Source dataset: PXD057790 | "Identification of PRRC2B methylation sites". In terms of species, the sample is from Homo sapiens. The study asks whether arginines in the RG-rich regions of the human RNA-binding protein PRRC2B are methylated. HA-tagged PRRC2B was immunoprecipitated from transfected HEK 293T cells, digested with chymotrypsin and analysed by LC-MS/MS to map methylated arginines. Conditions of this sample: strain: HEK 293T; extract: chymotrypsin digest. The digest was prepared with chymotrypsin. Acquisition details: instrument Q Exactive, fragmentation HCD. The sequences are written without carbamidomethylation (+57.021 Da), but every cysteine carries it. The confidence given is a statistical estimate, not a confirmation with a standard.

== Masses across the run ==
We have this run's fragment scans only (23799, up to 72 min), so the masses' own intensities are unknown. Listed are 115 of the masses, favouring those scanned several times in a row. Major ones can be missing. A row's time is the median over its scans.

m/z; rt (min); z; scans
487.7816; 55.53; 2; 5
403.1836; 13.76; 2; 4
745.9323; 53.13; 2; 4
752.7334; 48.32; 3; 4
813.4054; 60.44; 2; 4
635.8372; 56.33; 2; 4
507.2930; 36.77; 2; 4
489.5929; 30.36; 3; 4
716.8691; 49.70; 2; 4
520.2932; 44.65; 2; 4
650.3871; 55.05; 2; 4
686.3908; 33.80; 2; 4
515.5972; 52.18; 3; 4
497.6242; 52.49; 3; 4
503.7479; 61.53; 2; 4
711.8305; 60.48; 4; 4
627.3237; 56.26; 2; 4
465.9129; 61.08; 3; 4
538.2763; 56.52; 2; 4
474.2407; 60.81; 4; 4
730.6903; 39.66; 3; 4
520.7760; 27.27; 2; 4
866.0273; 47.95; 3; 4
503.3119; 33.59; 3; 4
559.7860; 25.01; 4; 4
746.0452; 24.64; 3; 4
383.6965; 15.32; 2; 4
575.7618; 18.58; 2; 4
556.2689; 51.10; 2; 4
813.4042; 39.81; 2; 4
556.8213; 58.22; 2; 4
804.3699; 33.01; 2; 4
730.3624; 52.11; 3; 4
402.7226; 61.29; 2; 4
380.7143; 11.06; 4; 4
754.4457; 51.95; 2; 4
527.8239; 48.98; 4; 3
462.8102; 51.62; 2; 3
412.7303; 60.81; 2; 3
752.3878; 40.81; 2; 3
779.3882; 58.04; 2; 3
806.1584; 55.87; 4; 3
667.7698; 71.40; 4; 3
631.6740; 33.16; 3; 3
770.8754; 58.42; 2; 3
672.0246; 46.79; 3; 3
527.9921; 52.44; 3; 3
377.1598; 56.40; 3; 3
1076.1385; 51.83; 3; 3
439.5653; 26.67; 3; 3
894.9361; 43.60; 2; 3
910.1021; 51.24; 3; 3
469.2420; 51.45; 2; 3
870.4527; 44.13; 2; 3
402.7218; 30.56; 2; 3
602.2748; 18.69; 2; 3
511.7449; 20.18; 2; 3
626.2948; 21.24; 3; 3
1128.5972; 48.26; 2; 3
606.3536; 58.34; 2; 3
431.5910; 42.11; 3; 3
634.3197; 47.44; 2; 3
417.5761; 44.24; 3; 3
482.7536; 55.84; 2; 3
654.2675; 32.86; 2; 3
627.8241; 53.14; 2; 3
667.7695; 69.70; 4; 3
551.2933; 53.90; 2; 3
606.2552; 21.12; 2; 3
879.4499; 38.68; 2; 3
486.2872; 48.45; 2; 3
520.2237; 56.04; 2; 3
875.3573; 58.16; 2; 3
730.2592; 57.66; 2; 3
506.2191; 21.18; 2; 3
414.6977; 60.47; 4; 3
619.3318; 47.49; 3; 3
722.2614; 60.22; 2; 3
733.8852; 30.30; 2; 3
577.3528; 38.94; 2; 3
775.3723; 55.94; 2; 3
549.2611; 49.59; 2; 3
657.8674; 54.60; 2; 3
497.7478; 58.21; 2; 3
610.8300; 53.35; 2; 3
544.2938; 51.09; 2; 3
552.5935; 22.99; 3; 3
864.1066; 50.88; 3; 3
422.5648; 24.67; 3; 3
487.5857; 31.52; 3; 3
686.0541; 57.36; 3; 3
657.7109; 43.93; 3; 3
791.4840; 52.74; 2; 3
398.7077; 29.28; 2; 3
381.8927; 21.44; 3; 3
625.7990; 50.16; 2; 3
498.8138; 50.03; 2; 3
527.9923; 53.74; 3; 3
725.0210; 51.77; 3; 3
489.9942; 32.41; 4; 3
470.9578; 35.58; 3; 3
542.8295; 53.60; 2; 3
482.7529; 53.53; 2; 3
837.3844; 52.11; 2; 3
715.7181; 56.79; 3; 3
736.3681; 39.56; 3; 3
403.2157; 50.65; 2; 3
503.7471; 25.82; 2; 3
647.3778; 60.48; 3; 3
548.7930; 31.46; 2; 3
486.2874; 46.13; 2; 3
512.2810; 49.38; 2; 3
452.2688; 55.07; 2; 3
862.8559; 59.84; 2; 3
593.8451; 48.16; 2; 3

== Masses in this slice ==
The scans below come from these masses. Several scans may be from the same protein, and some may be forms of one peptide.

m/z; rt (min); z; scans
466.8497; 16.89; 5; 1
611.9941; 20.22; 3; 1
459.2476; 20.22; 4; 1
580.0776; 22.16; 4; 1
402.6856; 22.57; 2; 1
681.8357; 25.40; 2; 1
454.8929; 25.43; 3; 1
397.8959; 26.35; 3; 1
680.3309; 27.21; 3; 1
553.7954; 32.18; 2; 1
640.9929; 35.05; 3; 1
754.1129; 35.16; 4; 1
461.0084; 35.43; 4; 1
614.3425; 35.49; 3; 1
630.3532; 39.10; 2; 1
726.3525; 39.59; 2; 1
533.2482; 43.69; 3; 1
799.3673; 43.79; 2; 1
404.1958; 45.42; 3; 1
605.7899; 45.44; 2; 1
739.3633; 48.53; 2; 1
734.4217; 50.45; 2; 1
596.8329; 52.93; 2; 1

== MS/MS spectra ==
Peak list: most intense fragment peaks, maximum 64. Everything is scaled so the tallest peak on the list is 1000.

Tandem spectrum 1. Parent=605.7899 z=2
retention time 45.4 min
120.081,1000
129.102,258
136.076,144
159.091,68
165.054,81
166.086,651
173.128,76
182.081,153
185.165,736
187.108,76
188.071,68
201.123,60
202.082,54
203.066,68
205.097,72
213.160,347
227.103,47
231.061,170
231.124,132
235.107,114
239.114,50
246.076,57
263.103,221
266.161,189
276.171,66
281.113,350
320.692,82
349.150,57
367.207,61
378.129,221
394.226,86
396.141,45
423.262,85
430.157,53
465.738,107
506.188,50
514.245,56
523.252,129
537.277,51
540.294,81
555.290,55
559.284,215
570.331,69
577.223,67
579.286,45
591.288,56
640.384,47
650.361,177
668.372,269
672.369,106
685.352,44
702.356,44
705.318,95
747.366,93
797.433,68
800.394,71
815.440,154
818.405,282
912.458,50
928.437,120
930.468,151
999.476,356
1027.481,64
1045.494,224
Best match: KHTTSIFDDF, 99%
Protein: YTH domain-containing family protein 2 (YTHDF2, Q9Y5A9) (or a close relative)
Annotation:
166.086 → y1
281.113 → y2
396.141 → y3
266.161 → b2
367.207 → b3
555.290 → b5
668.372 → b6
815.440 → b7
930.468 → b8
465.738 → b8(2+)
1045.494 → b9
523.252 → b9(2+)
263.103 → y2-18
378.129 → y3-18
537.277 → b5-18
650.361 → b6-18
797.433 → b7-18
912.458 → b8-18
1027.481 → b9-18
514.245 → b9-18(2+)
173.128 → SI-28 internal
201.123 → SI internal
203.066 → DD-28 internal
231.061 → DD internal
239.114 → HT internal
120.081 → imm F

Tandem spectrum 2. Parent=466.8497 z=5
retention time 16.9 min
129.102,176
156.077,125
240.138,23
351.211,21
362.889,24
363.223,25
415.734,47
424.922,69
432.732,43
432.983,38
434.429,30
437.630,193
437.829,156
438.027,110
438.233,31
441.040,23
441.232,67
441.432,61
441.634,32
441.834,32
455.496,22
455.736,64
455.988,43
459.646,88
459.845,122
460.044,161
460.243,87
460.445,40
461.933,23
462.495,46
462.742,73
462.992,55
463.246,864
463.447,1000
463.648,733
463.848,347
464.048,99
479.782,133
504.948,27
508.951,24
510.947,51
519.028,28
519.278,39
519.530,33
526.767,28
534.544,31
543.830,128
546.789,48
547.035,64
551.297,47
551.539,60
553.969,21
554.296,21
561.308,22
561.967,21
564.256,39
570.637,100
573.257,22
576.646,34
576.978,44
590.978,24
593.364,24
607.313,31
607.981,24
Best match: EKRQEEEESVKKERQGRGK, 90%
Protein: YTH domain-containing family protein 2 (YTHDF2, Q9Y5A9)
Annotation:
351.211 → y6(2+)
415.734 → y7(2+)
479.782 → y8(2+)
543.830 → y9(2+)
362.889 → y9(3+)
593.364 → y10(2+)
424.922 → y11(3+)
510.947 → y13(3+)
553.969 → y14(3+)
441.040 → y18(5+)
573.257 → b9(2+)
129.102 → y1-18
240.138 → b2-18
564.256 → b9-18(2+)
463.246 → precursor-18(5+)
463.447 → precursor-17(5+)
363.223 → y9(3+)+i
463.648 → precursor-17(5+)+i
463.848 → precursor-17(5+)+2i
464.048 → precursor-17(5+)+3i

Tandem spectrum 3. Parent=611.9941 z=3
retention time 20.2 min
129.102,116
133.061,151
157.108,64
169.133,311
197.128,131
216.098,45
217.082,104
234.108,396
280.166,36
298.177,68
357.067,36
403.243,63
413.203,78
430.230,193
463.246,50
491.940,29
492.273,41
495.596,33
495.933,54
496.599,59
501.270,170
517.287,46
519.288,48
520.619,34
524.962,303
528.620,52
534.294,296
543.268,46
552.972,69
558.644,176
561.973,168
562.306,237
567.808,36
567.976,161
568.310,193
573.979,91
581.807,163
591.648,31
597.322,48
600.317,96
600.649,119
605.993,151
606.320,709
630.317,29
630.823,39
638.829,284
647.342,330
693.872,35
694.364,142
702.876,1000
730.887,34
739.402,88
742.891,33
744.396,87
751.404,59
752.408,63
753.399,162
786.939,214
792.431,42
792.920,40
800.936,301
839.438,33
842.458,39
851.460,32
Best match: RHIRLENNENKPVTN, 99%
Protein: YTH domain-containing family protein 2 (YTHDF2, Q9Y5A9)
Annotation:
133.061 → y1
234.108 → y2
430.230 → y4
839.438 → y14(2+)
403.243 → b6(2+)
517.287 → b8(2+)
581.807 → b9(2+)
638.829 → b10(2+)
702.876 → b11(2+)
751.404 → b12(2+)
800.936 → b13(2+)
851.460 → b14(2+)
216.098 → y2-18
217.082 → y2-17
413.203 → y4-17
630.317 → b10-17(2+)
693.872 → b11-18(2+)
694.364 → b11-17(2+)
742.891 → b12-17(2+)
792.431 → b13-17(2+)
842.458 → b14-18(2+)
605.993 → precursor-18(3+)
606.320 → precursor-17(3+)
169.133 → PV-28 internal
197.128 → PV internal
280.166 → PVT-18 internal
298.177 → PVT internal
630.823 → b10-17(2+)+i

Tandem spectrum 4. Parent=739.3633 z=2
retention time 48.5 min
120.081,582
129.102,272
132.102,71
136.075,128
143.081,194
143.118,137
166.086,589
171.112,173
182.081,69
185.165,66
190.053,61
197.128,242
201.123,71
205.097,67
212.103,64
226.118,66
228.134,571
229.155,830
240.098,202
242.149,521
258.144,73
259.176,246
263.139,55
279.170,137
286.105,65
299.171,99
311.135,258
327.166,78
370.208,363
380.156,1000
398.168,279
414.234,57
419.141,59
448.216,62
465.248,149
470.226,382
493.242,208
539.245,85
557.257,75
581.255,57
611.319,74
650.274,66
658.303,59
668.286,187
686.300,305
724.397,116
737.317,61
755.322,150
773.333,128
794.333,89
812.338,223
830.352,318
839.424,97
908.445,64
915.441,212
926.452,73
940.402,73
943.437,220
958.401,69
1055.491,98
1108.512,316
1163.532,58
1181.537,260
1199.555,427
Best match: AAVQPGSLDSESGIF, 99%
Protein: Pleiotropic regulator 1 (PLRG1, O43660)
Annotation:
166.086 → y1
279.170 → y2
1108.512 → y11
143.081 → b2
242.149 → b3
370.208 → b4
611.319 → b7
724.397 → b8
839.424 → b9
926.452 → b10
1055.491 → b11
1199.555 → b13
908.445 → b10-18
1181.537 → b13-18
258.144 → GSL internal
299.171 → AVQ internal
419.141 → DSES internal
470.226 → PGSLD internal
557.257 → PGSLDS internal
120.081 → imm F

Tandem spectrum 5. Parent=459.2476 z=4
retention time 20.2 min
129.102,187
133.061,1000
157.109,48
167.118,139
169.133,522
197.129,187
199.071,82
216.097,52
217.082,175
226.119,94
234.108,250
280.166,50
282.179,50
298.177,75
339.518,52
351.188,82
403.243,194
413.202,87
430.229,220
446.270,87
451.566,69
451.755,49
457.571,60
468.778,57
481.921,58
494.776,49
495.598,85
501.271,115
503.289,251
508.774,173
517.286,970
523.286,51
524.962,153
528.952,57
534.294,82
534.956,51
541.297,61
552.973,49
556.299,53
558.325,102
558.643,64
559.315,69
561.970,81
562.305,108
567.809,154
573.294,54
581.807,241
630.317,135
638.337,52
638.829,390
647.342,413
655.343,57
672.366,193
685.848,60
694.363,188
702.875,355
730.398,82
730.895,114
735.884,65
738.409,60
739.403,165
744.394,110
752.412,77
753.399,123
The same neutral mass as scan 3, at another charge and at about the same time. Recurring here: scan 3's b6(2+), b8(2+), b9(2+), b10(2+), b11(2+), y1, y2 and y4.
Best match: RHIRLENNENKPVTN, 99%
Protein: YTH domain-containing family protein 2 (YTHDF2, Q9Y5A9)
Annotation:
133.061 → y1
234.108 → y2
430.229 → y4
558.325 → y5
672.366 → y6
282.179 → b4(2+)
403.243 → b6(2+)
517.286 → b8(2+)
581.807 → b9(2+)
638.829 → b10(2+)
702.875 → b11(2+)
501.271 → b12(3+)
534.294 → b13(3+)
216.097 → y2-18
217.082 → y2-17
413.202 → y4-17
541.297 → y5-17
655.343 → y6-17
451.755 → b7-17(2+)
508.774 → b8-17(2+)
573.294 → b9-17(2+)
630.317 → b10-17(2+)
694.363 → b11-17(2+)
169.133 → PV-28 internal
197.129 → PV internal
280.166 → PVT-18 internal
298.177 → PVT internal

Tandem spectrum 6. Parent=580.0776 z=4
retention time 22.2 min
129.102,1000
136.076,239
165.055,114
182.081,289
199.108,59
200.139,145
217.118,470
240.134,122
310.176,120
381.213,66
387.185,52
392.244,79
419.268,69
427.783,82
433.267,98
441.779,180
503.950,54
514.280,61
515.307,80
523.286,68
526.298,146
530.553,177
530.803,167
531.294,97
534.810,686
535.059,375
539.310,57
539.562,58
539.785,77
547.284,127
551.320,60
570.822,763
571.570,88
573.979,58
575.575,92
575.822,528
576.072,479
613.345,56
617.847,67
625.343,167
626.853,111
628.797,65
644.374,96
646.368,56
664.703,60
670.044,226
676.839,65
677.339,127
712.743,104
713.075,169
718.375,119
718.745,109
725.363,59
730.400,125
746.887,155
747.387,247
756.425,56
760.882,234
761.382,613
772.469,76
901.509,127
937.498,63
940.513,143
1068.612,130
Best match: KKRIQEVGEPSKEEKAVAKY, 99%
Protein: Translocation protein SEC62 (SEC62, Q99442)
Annotation:
182.081 → y1
310.176 → y2
381.213 → y3
551.320 → y5
937.498 → y8
625.343 → y11(2+)
718.375 → y13(2+)
730.400 → y19(3+)
129.102 → b2(2+)
392.244 → b6(2+)
441.779 → b7(2+)
1068.612 → b9
534.810 → b9(2+)
626.853 → b11(2+)
503.950 → b13(3+)
613.345 → b16(3+)
646.368 → b17(3+)
670.044 → b18(3+)
712.743 → b19(3+)
433.267 → b7-17(2+)
526.298 → b9-17(2+)
617.847 → b11-18(2+)
575.575 → precursor-18(4+)
575.822 → precursor-17(4+)
200.139 → KA internal
387.185 → KEE internal
136.076 → imm Y
576.072 → precursor-17(4+)+i
713.075 → b19(3+)+i

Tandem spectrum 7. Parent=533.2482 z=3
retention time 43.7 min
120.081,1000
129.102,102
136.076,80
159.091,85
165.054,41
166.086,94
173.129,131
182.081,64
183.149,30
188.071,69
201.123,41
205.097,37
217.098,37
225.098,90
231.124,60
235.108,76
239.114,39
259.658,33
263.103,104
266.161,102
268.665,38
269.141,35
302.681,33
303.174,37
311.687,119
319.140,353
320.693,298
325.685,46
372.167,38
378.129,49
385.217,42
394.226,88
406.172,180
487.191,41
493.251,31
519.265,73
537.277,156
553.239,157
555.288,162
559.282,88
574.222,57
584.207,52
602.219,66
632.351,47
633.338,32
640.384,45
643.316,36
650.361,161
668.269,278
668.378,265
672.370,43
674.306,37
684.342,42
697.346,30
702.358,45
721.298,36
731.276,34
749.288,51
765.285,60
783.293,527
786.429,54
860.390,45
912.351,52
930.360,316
Relative to scan 1, this peptide measures about 387.16 Da heavier. The peaks in common include scan 1's b2, b5 and b6. Moved by the same mass: scan 1's y1 to 553.239 (y4 here), y2 to 668.269 (y5 here), y3 to 783.293 (y6 here).
Best match: KHTTSIFDDFSHY, 99%
Protein: YTH domain-containing family protein 2 (YTHDF2, Q9Y5A9)
Annotation:
182.081 → y1
319.140 → y2
406.172 → y3
553.239 → y4
668.269 → y5
783.293 → y6
930.360 → y7
266.161 → b2
555.288 → b5
668.378 → b6
765.285 → y6-18
912.351 → y7-18
537.277 → b5-18
269.141 → b5-18(2+)
650.361 → b6-18
325.685 → b6-18(2+)
173.129 → SI-28 internal
201.123 → SI internal
217.098 → FS-18 internal
225.098 → SH internal
235.108 → FS internal
239.114 → HT internal
263.103 → FD internal
372.167 → FSH internal
378.129 → FDD internal
487.191 → DFSH internal
120.081 → imm F
136.076 → imm Y

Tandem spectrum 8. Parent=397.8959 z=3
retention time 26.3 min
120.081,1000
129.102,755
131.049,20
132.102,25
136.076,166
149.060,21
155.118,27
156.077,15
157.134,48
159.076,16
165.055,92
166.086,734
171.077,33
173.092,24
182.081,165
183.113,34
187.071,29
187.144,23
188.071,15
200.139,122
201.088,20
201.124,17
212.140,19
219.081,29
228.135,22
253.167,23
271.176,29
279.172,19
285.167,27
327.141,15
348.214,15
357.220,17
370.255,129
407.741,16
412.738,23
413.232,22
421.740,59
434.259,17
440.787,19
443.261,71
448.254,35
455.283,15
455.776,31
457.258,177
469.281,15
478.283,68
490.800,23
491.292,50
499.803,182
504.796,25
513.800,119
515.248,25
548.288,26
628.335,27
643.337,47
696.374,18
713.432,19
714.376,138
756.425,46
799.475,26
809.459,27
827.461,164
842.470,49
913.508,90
Best match: AKAKKGEEALF, 98%
Protein: Translocation protein SEC62 (SEC62, Q99442)
Annotation:
166.086 → y1
279.172 → y2
200.139 → b2
271.176 → b3
713.432 → b7
357.220 → b7(2+)
842.470 → b8
421.740 → b8(2+)
913.508 → b9
457.258 → b9(2+)
513.800 → b10(2+)
183.113 → b2-17
253.167 → b3-18
348.214 → b7-18(2+)
412.738 → b8-18(2+)
413.232 → b8-17(2+)
448.254 → b9-18(2+)
504.796 → b10-18(2+)
159.076 → GE-28 internal
173.092 → EA-28 internal
187.071 → GE internal
201.088 → EA internal
443.261 → KKGE internal
120.081 → imm F

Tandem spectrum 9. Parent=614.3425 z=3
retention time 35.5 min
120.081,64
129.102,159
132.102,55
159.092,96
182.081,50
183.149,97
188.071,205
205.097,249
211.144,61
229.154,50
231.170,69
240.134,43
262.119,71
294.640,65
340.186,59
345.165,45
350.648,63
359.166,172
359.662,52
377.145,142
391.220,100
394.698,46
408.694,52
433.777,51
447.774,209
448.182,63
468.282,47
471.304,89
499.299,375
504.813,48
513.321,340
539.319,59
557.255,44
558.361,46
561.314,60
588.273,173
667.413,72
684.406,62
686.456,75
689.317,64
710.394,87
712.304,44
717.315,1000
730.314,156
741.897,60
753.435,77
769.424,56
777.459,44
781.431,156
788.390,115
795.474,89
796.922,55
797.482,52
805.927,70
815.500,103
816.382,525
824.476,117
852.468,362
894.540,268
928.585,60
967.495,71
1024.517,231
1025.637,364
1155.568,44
Best match: SRDTQEVPLEKAKQVL, 99%
Protein: YTH domain-containing family protein 2 (YTHDF2, Q9Y5A9) (or a close relative)
Annotation:
132.102 → y1
231.170 → y2
558.361 → y5
686.456 → y6
815.500 → y7
928.585 → y8
1025.637 → y9
513.321 → y9(2+)
359.166 → b3
588.273 → b5
294.640 → b5(2+)
717.315 → b6
816.382 → b7
408.694 → b7(2+)
1155.568 → b10
741.897 → b13(2+)
805.927 → b14(2+)
797.482 → y7-18
504.813 → y9-17(2+)
350.648 → b6-17(2+)
796.922 → b14-18(2+)
689.317 → a6
788.390 → a7
183.149 → PL-28 internal
211.144 → PL internal
340.186 → PLE internal
468.282 → PLEK internal
539.319 → PLEKA internal
667.413 → PLEKAK internal

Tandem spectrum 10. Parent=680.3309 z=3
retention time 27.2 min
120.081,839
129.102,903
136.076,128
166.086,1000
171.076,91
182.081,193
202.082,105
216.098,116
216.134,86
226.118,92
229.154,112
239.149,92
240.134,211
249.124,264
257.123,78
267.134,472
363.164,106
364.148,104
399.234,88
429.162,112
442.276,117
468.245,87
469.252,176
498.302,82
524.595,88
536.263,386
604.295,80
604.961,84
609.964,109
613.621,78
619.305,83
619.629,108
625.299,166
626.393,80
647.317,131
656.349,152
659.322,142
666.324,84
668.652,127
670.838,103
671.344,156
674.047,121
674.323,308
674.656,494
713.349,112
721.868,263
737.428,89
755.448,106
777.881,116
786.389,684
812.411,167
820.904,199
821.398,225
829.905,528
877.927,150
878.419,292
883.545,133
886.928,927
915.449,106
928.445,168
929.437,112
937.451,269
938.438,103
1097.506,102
Best match: KQQLKEKPSEDMESNTF, 99%
Protein: U4/U6 small nuclear ribonucleoprotein Prp3 (PRPF3, O43395)
Annotation:
166.086 → y1
267.134 → y2
498.302 → b4
626.393 → b5
755.448 → b6
883.545 → b7
442.276 → b7(2+)
656.349 → b11(2+)
721.868 → b12(2+)
786.389 → b13(2+)
829.905 → b14(2+)
886.928 → b15(2+)
937.451 → b16(2+)
249.124 → y2-18
363.164 → y3-18
364.148 → y3-17
239.149 → b2-18
240.134 → b2-17
120.081 → b2-18(2+)
737.428 → b6-18
713.349 → b12-17(2+)
777.881 → b13-17(2+)
820.904 → b14-18(2+)
821.398 → b14-17(2+)
877.927 → b15-18(2+)
878.419 → b15-17(2+)
928.445 → b16-18(2+)
674.323 → precursor-18(3+)
674.656 → precursor-17(3+)
202.082 → SN internal
216.098 → NT internal
257.123 → QQ internal
429.162 → PSED internal

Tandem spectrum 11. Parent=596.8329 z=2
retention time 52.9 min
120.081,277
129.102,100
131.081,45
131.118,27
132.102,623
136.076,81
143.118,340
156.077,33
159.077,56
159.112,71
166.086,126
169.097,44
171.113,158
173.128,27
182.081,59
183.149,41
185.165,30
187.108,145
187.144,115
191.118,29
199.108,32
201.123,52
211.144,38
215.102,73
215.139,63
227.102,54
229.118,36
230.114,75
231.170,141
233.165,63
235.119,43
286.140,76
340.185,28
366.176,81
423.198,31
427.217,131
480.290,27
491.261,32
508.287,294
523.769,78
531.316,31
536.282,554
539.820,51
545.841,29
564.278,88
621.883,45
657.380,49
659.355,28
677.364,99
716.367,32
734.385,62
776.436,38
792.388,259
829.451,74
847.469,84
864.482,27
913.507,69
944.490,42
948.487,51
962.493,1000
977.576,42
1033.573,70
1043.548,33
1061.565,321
Best match: GLDLHPTIDVL, 99%
Protein: Pleiotropic regulator 1 (PLRG1, O43660)
Annotation:
132.102 → y1
231.170 → y2
657.380 → y6
171.113 → b2
286.140 → b3
536.282 → b5
734.385 → b7
847.469 → b8
962.493 → b9
1061.565 → b10
776.436 → y7-18
716.367 → b7-18
829.451 → b8-18
944.490 → b9-18
1043.548 → b10-18
143.118 → a2
508.287 → a5
1033.573 → a10
187.108 → DV-28 internal
187.144 → TI-28 internal
199.108 → PT internal
201.123 → LD-28 internal
215.102 → DV internal
215.139 → TI internal
229.118 → LD internal
235.119 → HP internal
366.176 → DLH internal
427.217 → PTID internal

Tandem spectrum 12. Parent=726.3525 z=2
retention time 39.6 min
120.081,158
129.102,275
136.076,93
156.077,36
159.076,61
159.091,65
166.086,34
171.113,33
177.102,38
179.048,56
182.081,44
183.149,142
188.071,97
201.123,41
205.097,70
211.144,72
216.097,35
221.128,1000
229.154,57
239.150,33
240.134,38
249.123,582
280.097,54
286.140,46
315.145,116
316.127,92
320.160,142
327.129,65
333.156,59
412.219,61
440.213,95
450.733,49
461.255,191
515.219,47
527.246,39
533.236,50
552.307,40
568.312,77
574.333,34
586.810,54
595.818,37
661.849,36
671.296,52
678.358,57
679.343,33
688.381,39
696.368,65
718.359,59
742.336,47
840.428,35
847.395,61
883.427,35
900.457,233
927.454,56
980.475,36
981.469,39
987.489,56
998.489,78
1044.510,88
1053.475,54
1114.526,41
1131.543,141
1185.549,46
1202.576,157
Best match: TFASGSPDNIKQW via the M+1 peak, 99%
Protein: Pleiotropic regulator 1 (PLRG1, O43660)
Annotation:
205.097 → y1
333.156 → y2
461.255 → y3
574.333 → y4
688.381 → y5
900.457 → y7
450.733 → y7(2+)
987.489 → y8
1044.510 → y9
1131.543 → y10
1202.576 → y11
249.123 → b2
320.160 → b3
315.145 → y2-18
316.127 → y2-17
883.427 → y7-17
1114.526 → y10-17
1185.549 → y11-17
533.236 → b6-18
221.128 → a2
159.076 → AS internal
216.097 → ASG internal
327.129 → PDN internal
440.213 → PDNI internal
568.312 → PDNIK internal
696.368 → PDNIKQ internal
120.081 → imm F
159.091 → imm W

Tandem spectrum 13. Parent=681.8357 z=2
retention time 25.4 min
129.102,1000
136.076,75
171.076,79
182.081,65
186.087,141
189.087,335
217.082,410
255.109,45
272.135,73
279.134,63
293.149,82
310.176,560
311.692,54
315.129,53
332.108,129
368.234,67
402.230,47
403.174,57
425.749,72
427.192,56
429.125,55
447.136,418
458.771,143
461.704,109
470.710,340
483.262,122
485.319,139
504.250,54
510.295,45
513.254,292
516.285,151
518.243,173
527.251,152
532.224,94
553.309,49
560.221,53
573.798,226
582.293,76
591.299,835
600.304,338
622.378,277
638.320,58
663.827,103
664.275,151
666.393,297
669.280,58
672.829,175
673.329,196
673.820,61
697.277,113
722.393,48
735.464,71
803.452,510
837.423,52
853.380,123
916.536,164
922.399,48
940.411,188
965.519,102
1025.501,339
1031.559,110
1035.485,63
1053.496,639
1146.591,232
Best match: SEDDIHRSIKY, 99%
Protein: YTH domain-containing family protein 2 (YTHDF2, Q9Y5A9) (or a close relative)
Annotation:
182.081 → y1
310.176 → y2
510.295 → y4
666.393 → y5
803.452 → y6
402.230 → y6(2+)
916.536 → y7
458.771 → y7(2+)
1031.559 → y8
516.285 → y8(2+)
1146.591 → y9
573.798 → y9(2+)
638.320 → y10(2+)
217.082 → b2
332.108 → b3
447.136 → b4
560.221 → b5
697.277 → b6
853.380 → b7
427.192 → b7(2+)
940.411 → b8
470.710 → b8(2+)
1053.496 → b9
527.251 → b9(2+)
591.299 → b10(2+)
293.149 → y2-17
429.125 → b4-18
922.399 → b8-18
461.704 → b8-18(2+)
1035.485 → b9-18
518.243 → b9-18(2+)
582.293 → b10-18(2+)
189.087 → a2
532.224 → a5
669.280 → a6
1025.501 → a9
672.829 → precursor-18(2+)
673.329 → precursor-17(2+)
485.319 → RSIK internal
136.076 → imm Y

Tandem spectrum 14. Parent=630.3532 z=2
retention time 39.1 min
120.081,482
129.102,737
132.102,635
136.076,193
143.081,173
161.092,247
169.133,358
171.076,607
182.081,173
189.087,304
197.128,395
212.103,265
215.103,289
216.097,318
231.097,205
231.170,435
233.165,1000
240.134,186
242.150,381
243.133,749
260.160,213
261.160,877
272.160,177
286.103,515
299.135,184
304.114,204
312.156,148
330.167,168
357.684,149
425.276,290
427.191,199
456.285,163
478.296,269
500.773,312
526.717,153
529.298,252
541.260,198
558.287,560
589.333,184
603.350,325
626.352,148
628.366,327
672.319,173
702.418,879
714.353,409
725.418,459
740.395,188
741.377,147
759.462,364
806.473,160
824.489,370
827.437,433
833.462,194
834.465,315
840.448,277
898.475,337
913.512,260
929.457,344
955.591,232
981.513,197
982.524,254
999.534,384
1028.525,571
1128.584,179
Best match: IFVKDVPNSQL, 99%
Protein: YTH domain-containing family protein 2 (YTHDF2, Q9Y5A9)
Annotation:
132.102 → y1
260.160 → y2
558.287 → y5
261.160 → b2
603.350 → b5
702.418 → b6
913.512 → b8
500.773 → b9(2+)
242.150 → y2-18
243.133 → y2-17
330.167 → y3-17
541.260 → y5-17
982.524 → b9-18
233.165 → a2
299.135 → PNS internal
312.156 → DVP internal
427.191 → PNSQ internal
120.081 → imm F

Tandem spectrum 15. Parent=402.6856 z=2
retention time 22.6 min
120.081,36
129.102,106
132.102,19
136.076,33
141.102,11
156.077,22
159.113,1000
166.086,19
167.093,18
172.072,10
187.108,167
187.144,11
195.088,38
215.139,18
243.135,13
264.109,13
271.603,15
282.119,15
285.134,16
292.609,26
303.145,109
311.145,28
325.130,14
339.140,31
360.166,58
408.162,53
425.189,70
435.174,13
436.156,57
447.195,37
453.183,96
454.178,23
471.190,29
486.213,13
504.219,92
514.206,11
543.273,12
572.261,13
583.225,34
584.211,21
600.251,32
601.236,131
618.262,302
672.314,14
Best match: SVNGSGHF, 99%
Protein: YTH domain-containing family protein 2 (YTHDF2, Q9Y5A9) (or a close relative)
Annotation:
166.086 → y1
303.145 → y2
360.166 → y3
447.195 → y4
504.219 → y5
618.262 → y6
187.108 → b2
285.134 → y2-18
486.213 → y5-18
600.251 → y6-18
601.236 → y6-17
159.113 → a2
167.093 → GH-28 internal
172.072 → NG internal
195.088 → GH internal
264.109 → SGH-18 internal
282.119 → SGH internal
339.140 → GSGH internal
120.081 → imm F

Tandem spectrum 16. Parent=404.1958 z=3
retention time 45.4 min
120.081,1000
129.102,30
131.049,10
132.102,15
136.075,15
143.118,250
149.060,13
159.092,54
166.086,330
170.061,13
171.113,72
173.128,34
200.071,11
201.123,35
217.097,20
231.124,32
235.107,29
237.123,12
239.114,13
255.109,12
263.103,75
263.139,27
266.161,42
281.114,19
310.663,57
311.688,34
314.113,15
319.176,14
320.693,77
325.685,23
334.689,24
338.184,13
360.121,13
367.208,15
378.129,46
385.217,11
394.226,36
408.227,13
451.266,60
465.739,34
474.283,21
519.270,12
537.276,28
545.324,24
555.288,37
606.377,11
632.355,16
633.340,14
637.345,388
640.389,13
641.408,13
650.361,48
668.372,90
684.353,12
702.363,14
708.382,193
Same neutral mass as scan 1, in a different charge state and at about the same time. Shared peaks include scan 1's b2, b3, b5, b6, b8(2+), y1 and y2.
Best match: KHTTSIFDDF, 99%
Protein: YTH domain-containing family protein 2 (YTHDF2, Q9Y5A9) (or a close relative)
Annotation:
166.086 → y1
281.114 → y2
266.161 → b2
367.208 → b3
555.288 → b5
668.372 → b6
334.689 → b6(2+)
408.227 → b7(2+)
465.739 → b8(2+)
263.103 → y2-18
378.129 → y3-18
537.276 → b5-18
650.361 → b6-18
325.685 → b6-18(2+)
173.128 → SI-28 internal
201.123 → SI internal
239.114 → HT internal
120.081 → imm F

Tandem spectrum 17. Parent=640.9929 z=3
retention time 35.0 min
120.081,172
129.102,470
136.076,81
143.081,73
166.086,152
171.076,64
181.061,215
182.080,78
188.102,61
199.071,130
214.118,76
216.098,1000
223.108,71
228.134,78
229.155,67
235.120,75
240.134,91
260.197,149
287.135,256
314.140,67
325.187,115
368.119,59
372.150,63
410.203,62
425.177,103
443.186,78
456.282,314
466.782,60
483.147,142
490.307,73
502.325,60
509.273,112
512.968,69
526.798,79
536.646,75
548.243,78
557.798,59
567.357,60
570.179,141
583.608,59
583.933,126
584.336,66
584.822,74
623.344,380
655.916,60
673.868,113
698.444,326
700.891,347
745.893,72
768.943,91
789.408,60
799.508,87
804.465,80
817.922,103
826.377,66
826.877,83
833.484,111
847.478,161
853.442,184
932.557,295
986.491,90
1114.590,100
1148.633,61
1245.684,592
Best match: SQAGSGSTPSEPHPVLEKL, 99%
Protein: YTH domain-containing family protein 2 (YTHDF2, Q9Y5A9)
Annotation:
260.197 → y2
502.325 → y4
698.444 → y6
932.557 → y8
466.782 → y8(2+)
1148.633 → y10
1245.684 → y11
623.344 → y11(2+)
673.868 → y12(2+)
745.893 → y14(2+)
789.408 → y15(2+)
817.922 → y16(2+)
853.442 → y17(2+)
216.098 → b2
287.135 → b3
199.071 → b2-17
188.102 → a2
235.120 → PH internal
548.243 → PSEPH internal

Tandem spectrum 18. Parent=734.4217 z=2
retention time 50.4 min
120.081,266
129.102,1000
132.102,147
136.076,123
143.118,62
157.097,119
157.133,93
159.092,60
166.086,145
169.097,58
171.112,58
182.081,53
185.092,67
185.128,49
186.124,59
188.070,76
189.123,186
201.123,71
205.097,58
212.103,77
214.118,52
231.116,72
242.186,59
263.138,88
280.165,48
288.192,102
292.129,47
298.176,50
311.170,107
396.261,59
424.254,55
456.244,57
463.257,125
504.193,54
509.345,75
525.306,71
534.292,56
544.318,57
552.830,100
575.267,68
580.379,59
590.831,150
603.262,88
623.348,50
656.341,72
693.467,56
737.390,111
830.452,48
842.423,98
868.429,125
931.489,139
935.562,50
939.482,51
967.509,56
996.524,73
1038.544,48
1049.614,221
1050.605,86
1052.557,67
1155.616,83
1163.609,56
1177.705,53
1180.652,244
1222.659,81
Best match: ALKPGLIGNANMVGL, 99%
Protein: U4/U6 small nuclear ribonucleoprotein Prp3 (PRPF3, O43395)
Annotation:
132.102 → y1
189.123 → y2
288.192 → y3
1155.616 → y12
185.128 → b2
580.379 → b6
693.467 → b7
935.562 → b10
1049.614 → b11
525.306 → b11(2+)
1180.652 → b12
590.831 → b12(2+)
171.112 → y2-18
424.254 → b9-17(2+)
1163.609 → b12-17
157.133 → a2
396.261 → LKPG internal

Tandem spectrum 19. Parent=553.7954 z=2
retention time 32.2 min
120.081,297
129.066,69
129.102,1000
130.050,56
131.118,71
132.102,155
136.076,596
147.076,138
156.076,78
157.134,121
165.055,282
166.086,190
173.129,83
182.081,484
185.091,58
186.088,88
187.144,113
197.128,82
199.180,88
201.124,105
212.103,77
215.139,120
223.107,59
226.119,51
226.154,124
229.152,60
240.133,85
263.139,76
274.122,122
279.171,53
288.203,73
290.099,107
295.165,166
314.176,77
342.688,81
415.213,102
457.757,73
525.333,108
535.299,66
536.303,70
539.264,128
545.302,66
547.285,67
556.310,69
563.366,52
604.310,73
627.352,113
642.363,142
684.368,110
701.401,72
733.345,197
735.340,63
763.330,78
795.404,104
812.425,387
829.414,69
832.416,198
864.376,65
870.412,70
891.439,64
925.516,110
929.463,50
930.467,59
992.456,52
Best match: KIEANAGQLY, 99%
Protein: U4/U6 small nuclear ribonucleoprotein Prp3 (PRPF3, O43395)
Annotation:
182.081 → y1
295.165 → y2
556.310 → b5
627.352 → b6
314.176 → b6(2+)
684.368 → b7
342.688 → b7(2+)
812.425 → b8
925.516 → b9
795.404 → b8-17
136.076 → imm Y

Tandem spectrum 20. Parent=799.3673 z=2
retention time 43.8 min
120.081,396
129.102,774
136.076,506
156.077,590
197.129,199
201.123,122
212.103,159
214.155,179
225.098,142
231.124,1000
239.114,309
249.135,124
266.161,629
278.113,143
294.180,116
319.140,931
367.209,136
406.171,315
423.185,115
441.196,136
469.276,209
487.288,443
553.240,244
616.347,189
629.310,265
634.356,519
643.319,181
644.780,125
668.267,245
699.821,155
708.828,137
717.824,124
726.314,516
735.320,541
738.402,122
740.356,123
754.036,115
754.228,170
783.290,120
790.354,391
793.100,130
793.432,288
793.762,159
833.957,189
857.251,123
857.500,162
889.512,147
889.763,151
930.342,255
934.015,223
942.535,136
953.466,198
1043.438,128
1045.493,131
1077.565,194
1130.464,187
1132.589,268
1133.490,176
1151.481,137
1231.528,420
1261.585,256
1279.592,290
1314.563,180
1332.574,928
Same neutral mass as scan 7, at another charge and at about the same time. The peaks in common include that scan's b2, y2, y3, y4, y5 and y6.
Best match: KHTTSIFDDFSHY, 99%
Protein: YTH domain-containing family protein 2 (YTHDF2, Q9Y5A9)
Annotation:
319.140 → y2
406.171 → y3
553.240 → y4
668.267 → y5
783.290 → y6
1043.438 → y8
1231.528 → y10
1332.574 → y11
735.320 → y12(2+)
266.161 → b2
367.209 → b3
1045.493 → b9
1279.592 → b11
708.828 → b12(2+)
1314.563 → y11-18
726.314 → y12-18(2+)
249.135 → b2-17
1261.585 → b11-18
699.821 → b12-18(2+)
790.354 → precursor-18(2+)
201.123 → SI internal
225.098 → SH internal
239.114 → HT internal
120.081 → imm F
136.076 → imm Y

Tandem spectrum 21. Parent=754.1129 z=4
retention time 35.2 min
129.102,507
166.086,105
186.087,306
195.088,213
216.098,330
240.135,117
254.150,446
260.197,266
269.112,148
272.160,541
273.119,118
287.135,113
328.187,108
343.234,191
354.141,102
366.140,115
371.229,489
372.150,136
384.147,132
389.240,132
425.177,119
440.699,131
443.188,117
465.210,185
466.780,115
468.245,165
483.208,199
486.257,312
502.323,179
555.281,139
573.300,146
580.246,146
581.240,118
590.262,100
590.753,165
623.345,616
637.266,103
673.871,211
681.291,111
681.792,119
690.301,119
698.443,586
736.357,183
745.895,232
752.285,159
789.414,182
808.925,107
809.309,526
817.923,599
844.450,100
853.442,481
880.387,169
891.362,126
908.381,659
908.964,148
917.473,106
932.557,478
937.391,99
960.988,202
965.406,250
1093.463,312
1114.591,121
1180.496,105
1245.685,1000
Relative to scan 17, this peptide measures about 1092.47 Da heavier. The peaks in common include scan 17's y8(2+), y11, y11(2+), y12(2+), y14(2+), y15(2+), y16(2+) and y17(2+).
Best match: GHNGVDGN[Deamidated]GVGQSQAGSGSTPSEPHPVLEKL, 95%
Protein: YTH domain-containing family protein 2 (YTHDF2, Q9Y5A9)
Annotation:
260.197 → y2
389.240 → y3
502.323 → y4
698.443 → y6
932.557 → y8
466.780 → y8(2+)
1245.685 → y11
623.345 → y11(2+)
673.871 → y12(2+)
745.895 → y14(2+)
789.414 → y15(2+)
817.923 → y16(2+)
853.442 → y17(2+)
917.473 → y18(2+)
960.988 → y19(2+)
195.088 → b2
580.246 → b6
637.266 → b7
809.309 → b9
908.381 → b10
965.406 → b11
483.208 → b11(2+)
1093.463 → b12
1180.496 → b13
590.753 → b13(2+)
690.301 → b15(2+)
371.229 → y3-18
808.925 → y16-18(2+)
908.964 → y18-17(2+)
891.362 → b10-17
681.291 → b15-18(2+)
681.792 → b15-17(2+)
880.387 → a10
186.087 → GQ internal
216.098 → QS internal
273.119 → GQS internal
287.135 → SQA internal

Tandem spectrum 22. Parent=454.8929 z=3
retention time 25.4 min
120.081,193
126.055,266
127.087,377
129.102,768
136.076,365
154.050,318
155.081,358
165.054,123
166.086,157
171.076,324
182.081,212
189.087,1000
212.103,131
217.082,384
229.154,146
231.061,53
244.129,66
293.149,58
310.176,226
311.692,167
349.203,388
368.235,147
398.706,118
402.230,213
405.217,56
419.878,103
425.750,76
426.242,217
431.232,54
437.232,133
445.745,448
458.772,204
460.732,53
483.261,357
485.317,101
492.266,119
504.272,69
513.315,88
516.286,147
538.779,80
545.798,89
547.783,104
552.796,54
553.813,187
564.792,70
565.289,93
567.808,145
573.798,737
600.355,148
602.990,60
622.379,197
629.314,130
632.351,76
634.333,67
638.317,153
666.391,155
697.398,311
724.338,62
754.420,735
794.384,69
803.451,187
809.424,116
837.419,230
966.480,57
Same neutral mass as scan 13, at another charge and at about the same time. Shared peaks include that scan's y2, y5, y6, y6(2+), y7(2+), y8(2+), y9(2+) and y10(2+).
Best match: SEDDIHRSIKY, 99%
Protein: YTH domain-containing family protein 2 (YTHDF2, Q9Y5A9) (or a close relative)
Annotation:
182.081 → y1
310.176 → y2
666.391 → y5
803.451 → y6
402.230 → y6(2+)
458.772 → y7(2+)
516.286 → y8(2+)
573.798 → y9(2+)
638.317 → y10(2+)
217.082 → b2
293.149 → y2-17
564.792 → y9-18(2+)
565.289 → y9-17(2+)
629.314 → y10-18(2+)
189.087 → a2
485.317 → RSIK internal
136.076 → imm Y

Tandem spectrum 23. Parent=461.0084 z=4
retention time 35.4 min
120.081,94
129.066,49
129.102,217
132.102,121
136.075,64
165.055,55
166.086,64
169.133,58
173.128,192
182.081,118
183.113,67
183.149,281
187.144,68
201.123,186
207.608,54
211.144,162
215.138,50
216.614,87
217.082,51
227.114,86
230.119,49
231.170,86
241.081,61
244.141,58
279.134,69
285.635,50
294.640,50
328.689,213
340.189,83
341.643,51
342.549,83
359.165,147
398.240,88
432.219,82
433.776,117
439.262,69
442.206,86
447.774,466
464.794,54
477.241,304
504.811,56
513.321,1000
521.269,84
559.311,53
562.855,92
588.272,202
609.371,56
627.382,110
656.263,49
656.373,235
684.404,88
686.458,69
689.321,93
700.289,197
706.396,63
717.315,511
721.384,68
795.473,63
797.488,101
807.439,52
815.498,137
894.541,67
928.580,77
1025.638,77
Same neutral mass as scan 9, in a different charge state and at about the same time. The peaks in common include that scan's b6, y1, y2, y6, y7, y8, y9 and y9(2+).
Best match: SRDTQEVPLEKAKQVL, 99%
Protein: YTH domain-containing family protein 2 (YTHDF2, Q9Y5A9) (or a close relative)
Annotation:
132.102 → y1
231.170 → y2
686.458 → y6
815.498 → y7
928.580 → y8
464.794 → y8(2+)
1025.638 → y9
513.321 → y9(2+)
342.549 → y9(3+)
562.855 → y10(2+)
627.382 → y11(2+)
244.141 → b2
359.165 → b3
588.272 → b5
294.640 → b5(2+)
717.315 → b6
797.488 → y7-18
504.811 → y9-17(2+)
227.114 → b2-17
442.206 → b4-18
285.635 → b5-18(2+)
700.289 → b6-17
689.321 → a6
183.149 → PL-28 internal
211.144 → PL internal
217.082 → DT internal
340.189 → PLE internal

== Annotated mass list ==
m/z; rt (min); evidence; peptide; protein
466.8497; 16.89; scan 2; EKRQEEEESVKKERQGRGK; YTHDF2
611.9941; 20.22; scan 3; RHIRLENNENKPVTN; YTHDF2
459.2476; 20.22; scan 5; RHIRLENNENKPVTN; YTHDF2
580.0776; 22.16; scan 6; KKRIQEVGEPSKEEKAVAKY; SEC62
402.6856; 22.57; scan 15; SVNGSGHF; YTHDF2 (or a close relative)
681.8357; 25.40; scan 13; SEDDIHRSIKY; YTHDF2 (or a close relative)
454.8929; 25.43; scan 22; SEDDIHRSIKY; YTHDF2 (or a close relative)
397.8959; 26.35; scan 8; AKAKKGEEALF; SEC62
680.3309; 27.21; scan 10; KQQLKEKPSEDMESNTF; PRPF3
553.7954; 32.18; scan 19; KIEANAGQLY; PRPF3
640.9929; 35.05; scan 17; SQAGSGSTPSEPHPVLEKL; YTHDF2
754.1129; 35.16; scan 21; GHNGVDGN[Deamidated]GVGQSQAGSGSTPSEPHPVLEKL; YTHDF2
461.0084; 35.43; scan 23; SRDTQEVPLEKAKQVL; YTHDF2 (or a close relative)
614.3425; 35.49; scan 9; SRDTQEVPLEKAKQVL; YTHDF2 (or a close relative)
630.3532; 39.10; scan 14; IFVKDVPNSQL; YTHDF2
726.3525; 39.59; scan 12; TFASGSPDNIKQW via the M+1 peak; PLRG1
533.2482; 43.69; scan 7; KHTTSIFDDFSHY; YTHDF2
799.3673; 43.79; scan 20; KHTTSIFDDFSHY; YTHDF2
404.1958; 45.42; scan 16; KHTTSIFDDF; YTHDF2 (or a close relative)
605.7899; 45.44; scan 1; KHTTSIFDDF; YTHDF2 (or a close relative)
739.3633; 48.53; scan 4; AAVQPGSLDSESGIF; PLRG1
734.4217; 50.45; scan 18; ALKPGLIGNANMVGL; PRPF3
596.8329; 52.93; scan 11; GLDLHPTIDVL; PLRG1

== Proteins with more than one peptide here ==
- Scans 1, 2, 3, 5, 7, 9, 13, 14, 15, 16, 17, 20, 21, 22 and 23: 10 peptides of YTH domain-containing family protein 2 (YTHDF2, Q9Y5A9). These scans cover residues 362-392, 419-429, 460-467, 500-541 and 548-579 of its 579 residues. 4 of the peptides could also come from a close relative.
- Scans 4, 11 and 12: 3 peptides of Pleiotropic regulator 1 (PLRG1, O43660). These scans cover residues 293-303, 386-398 and 452-466 of its 514 residues.
- Scans 6 and 8: 2 peptides of Translocation protein SEC62 (SEC62, Q99442). These scans cover residues 8-27 and 62-72 of its 399 residues.
- Scans 10, 18 and 19: 3 peptides of U4/U6 small nuclear ribonucleoprotein Prp3 (PRPF3, O43395). These scans cover residues 218-232, 294-310 and 559-568 of its 683 residues.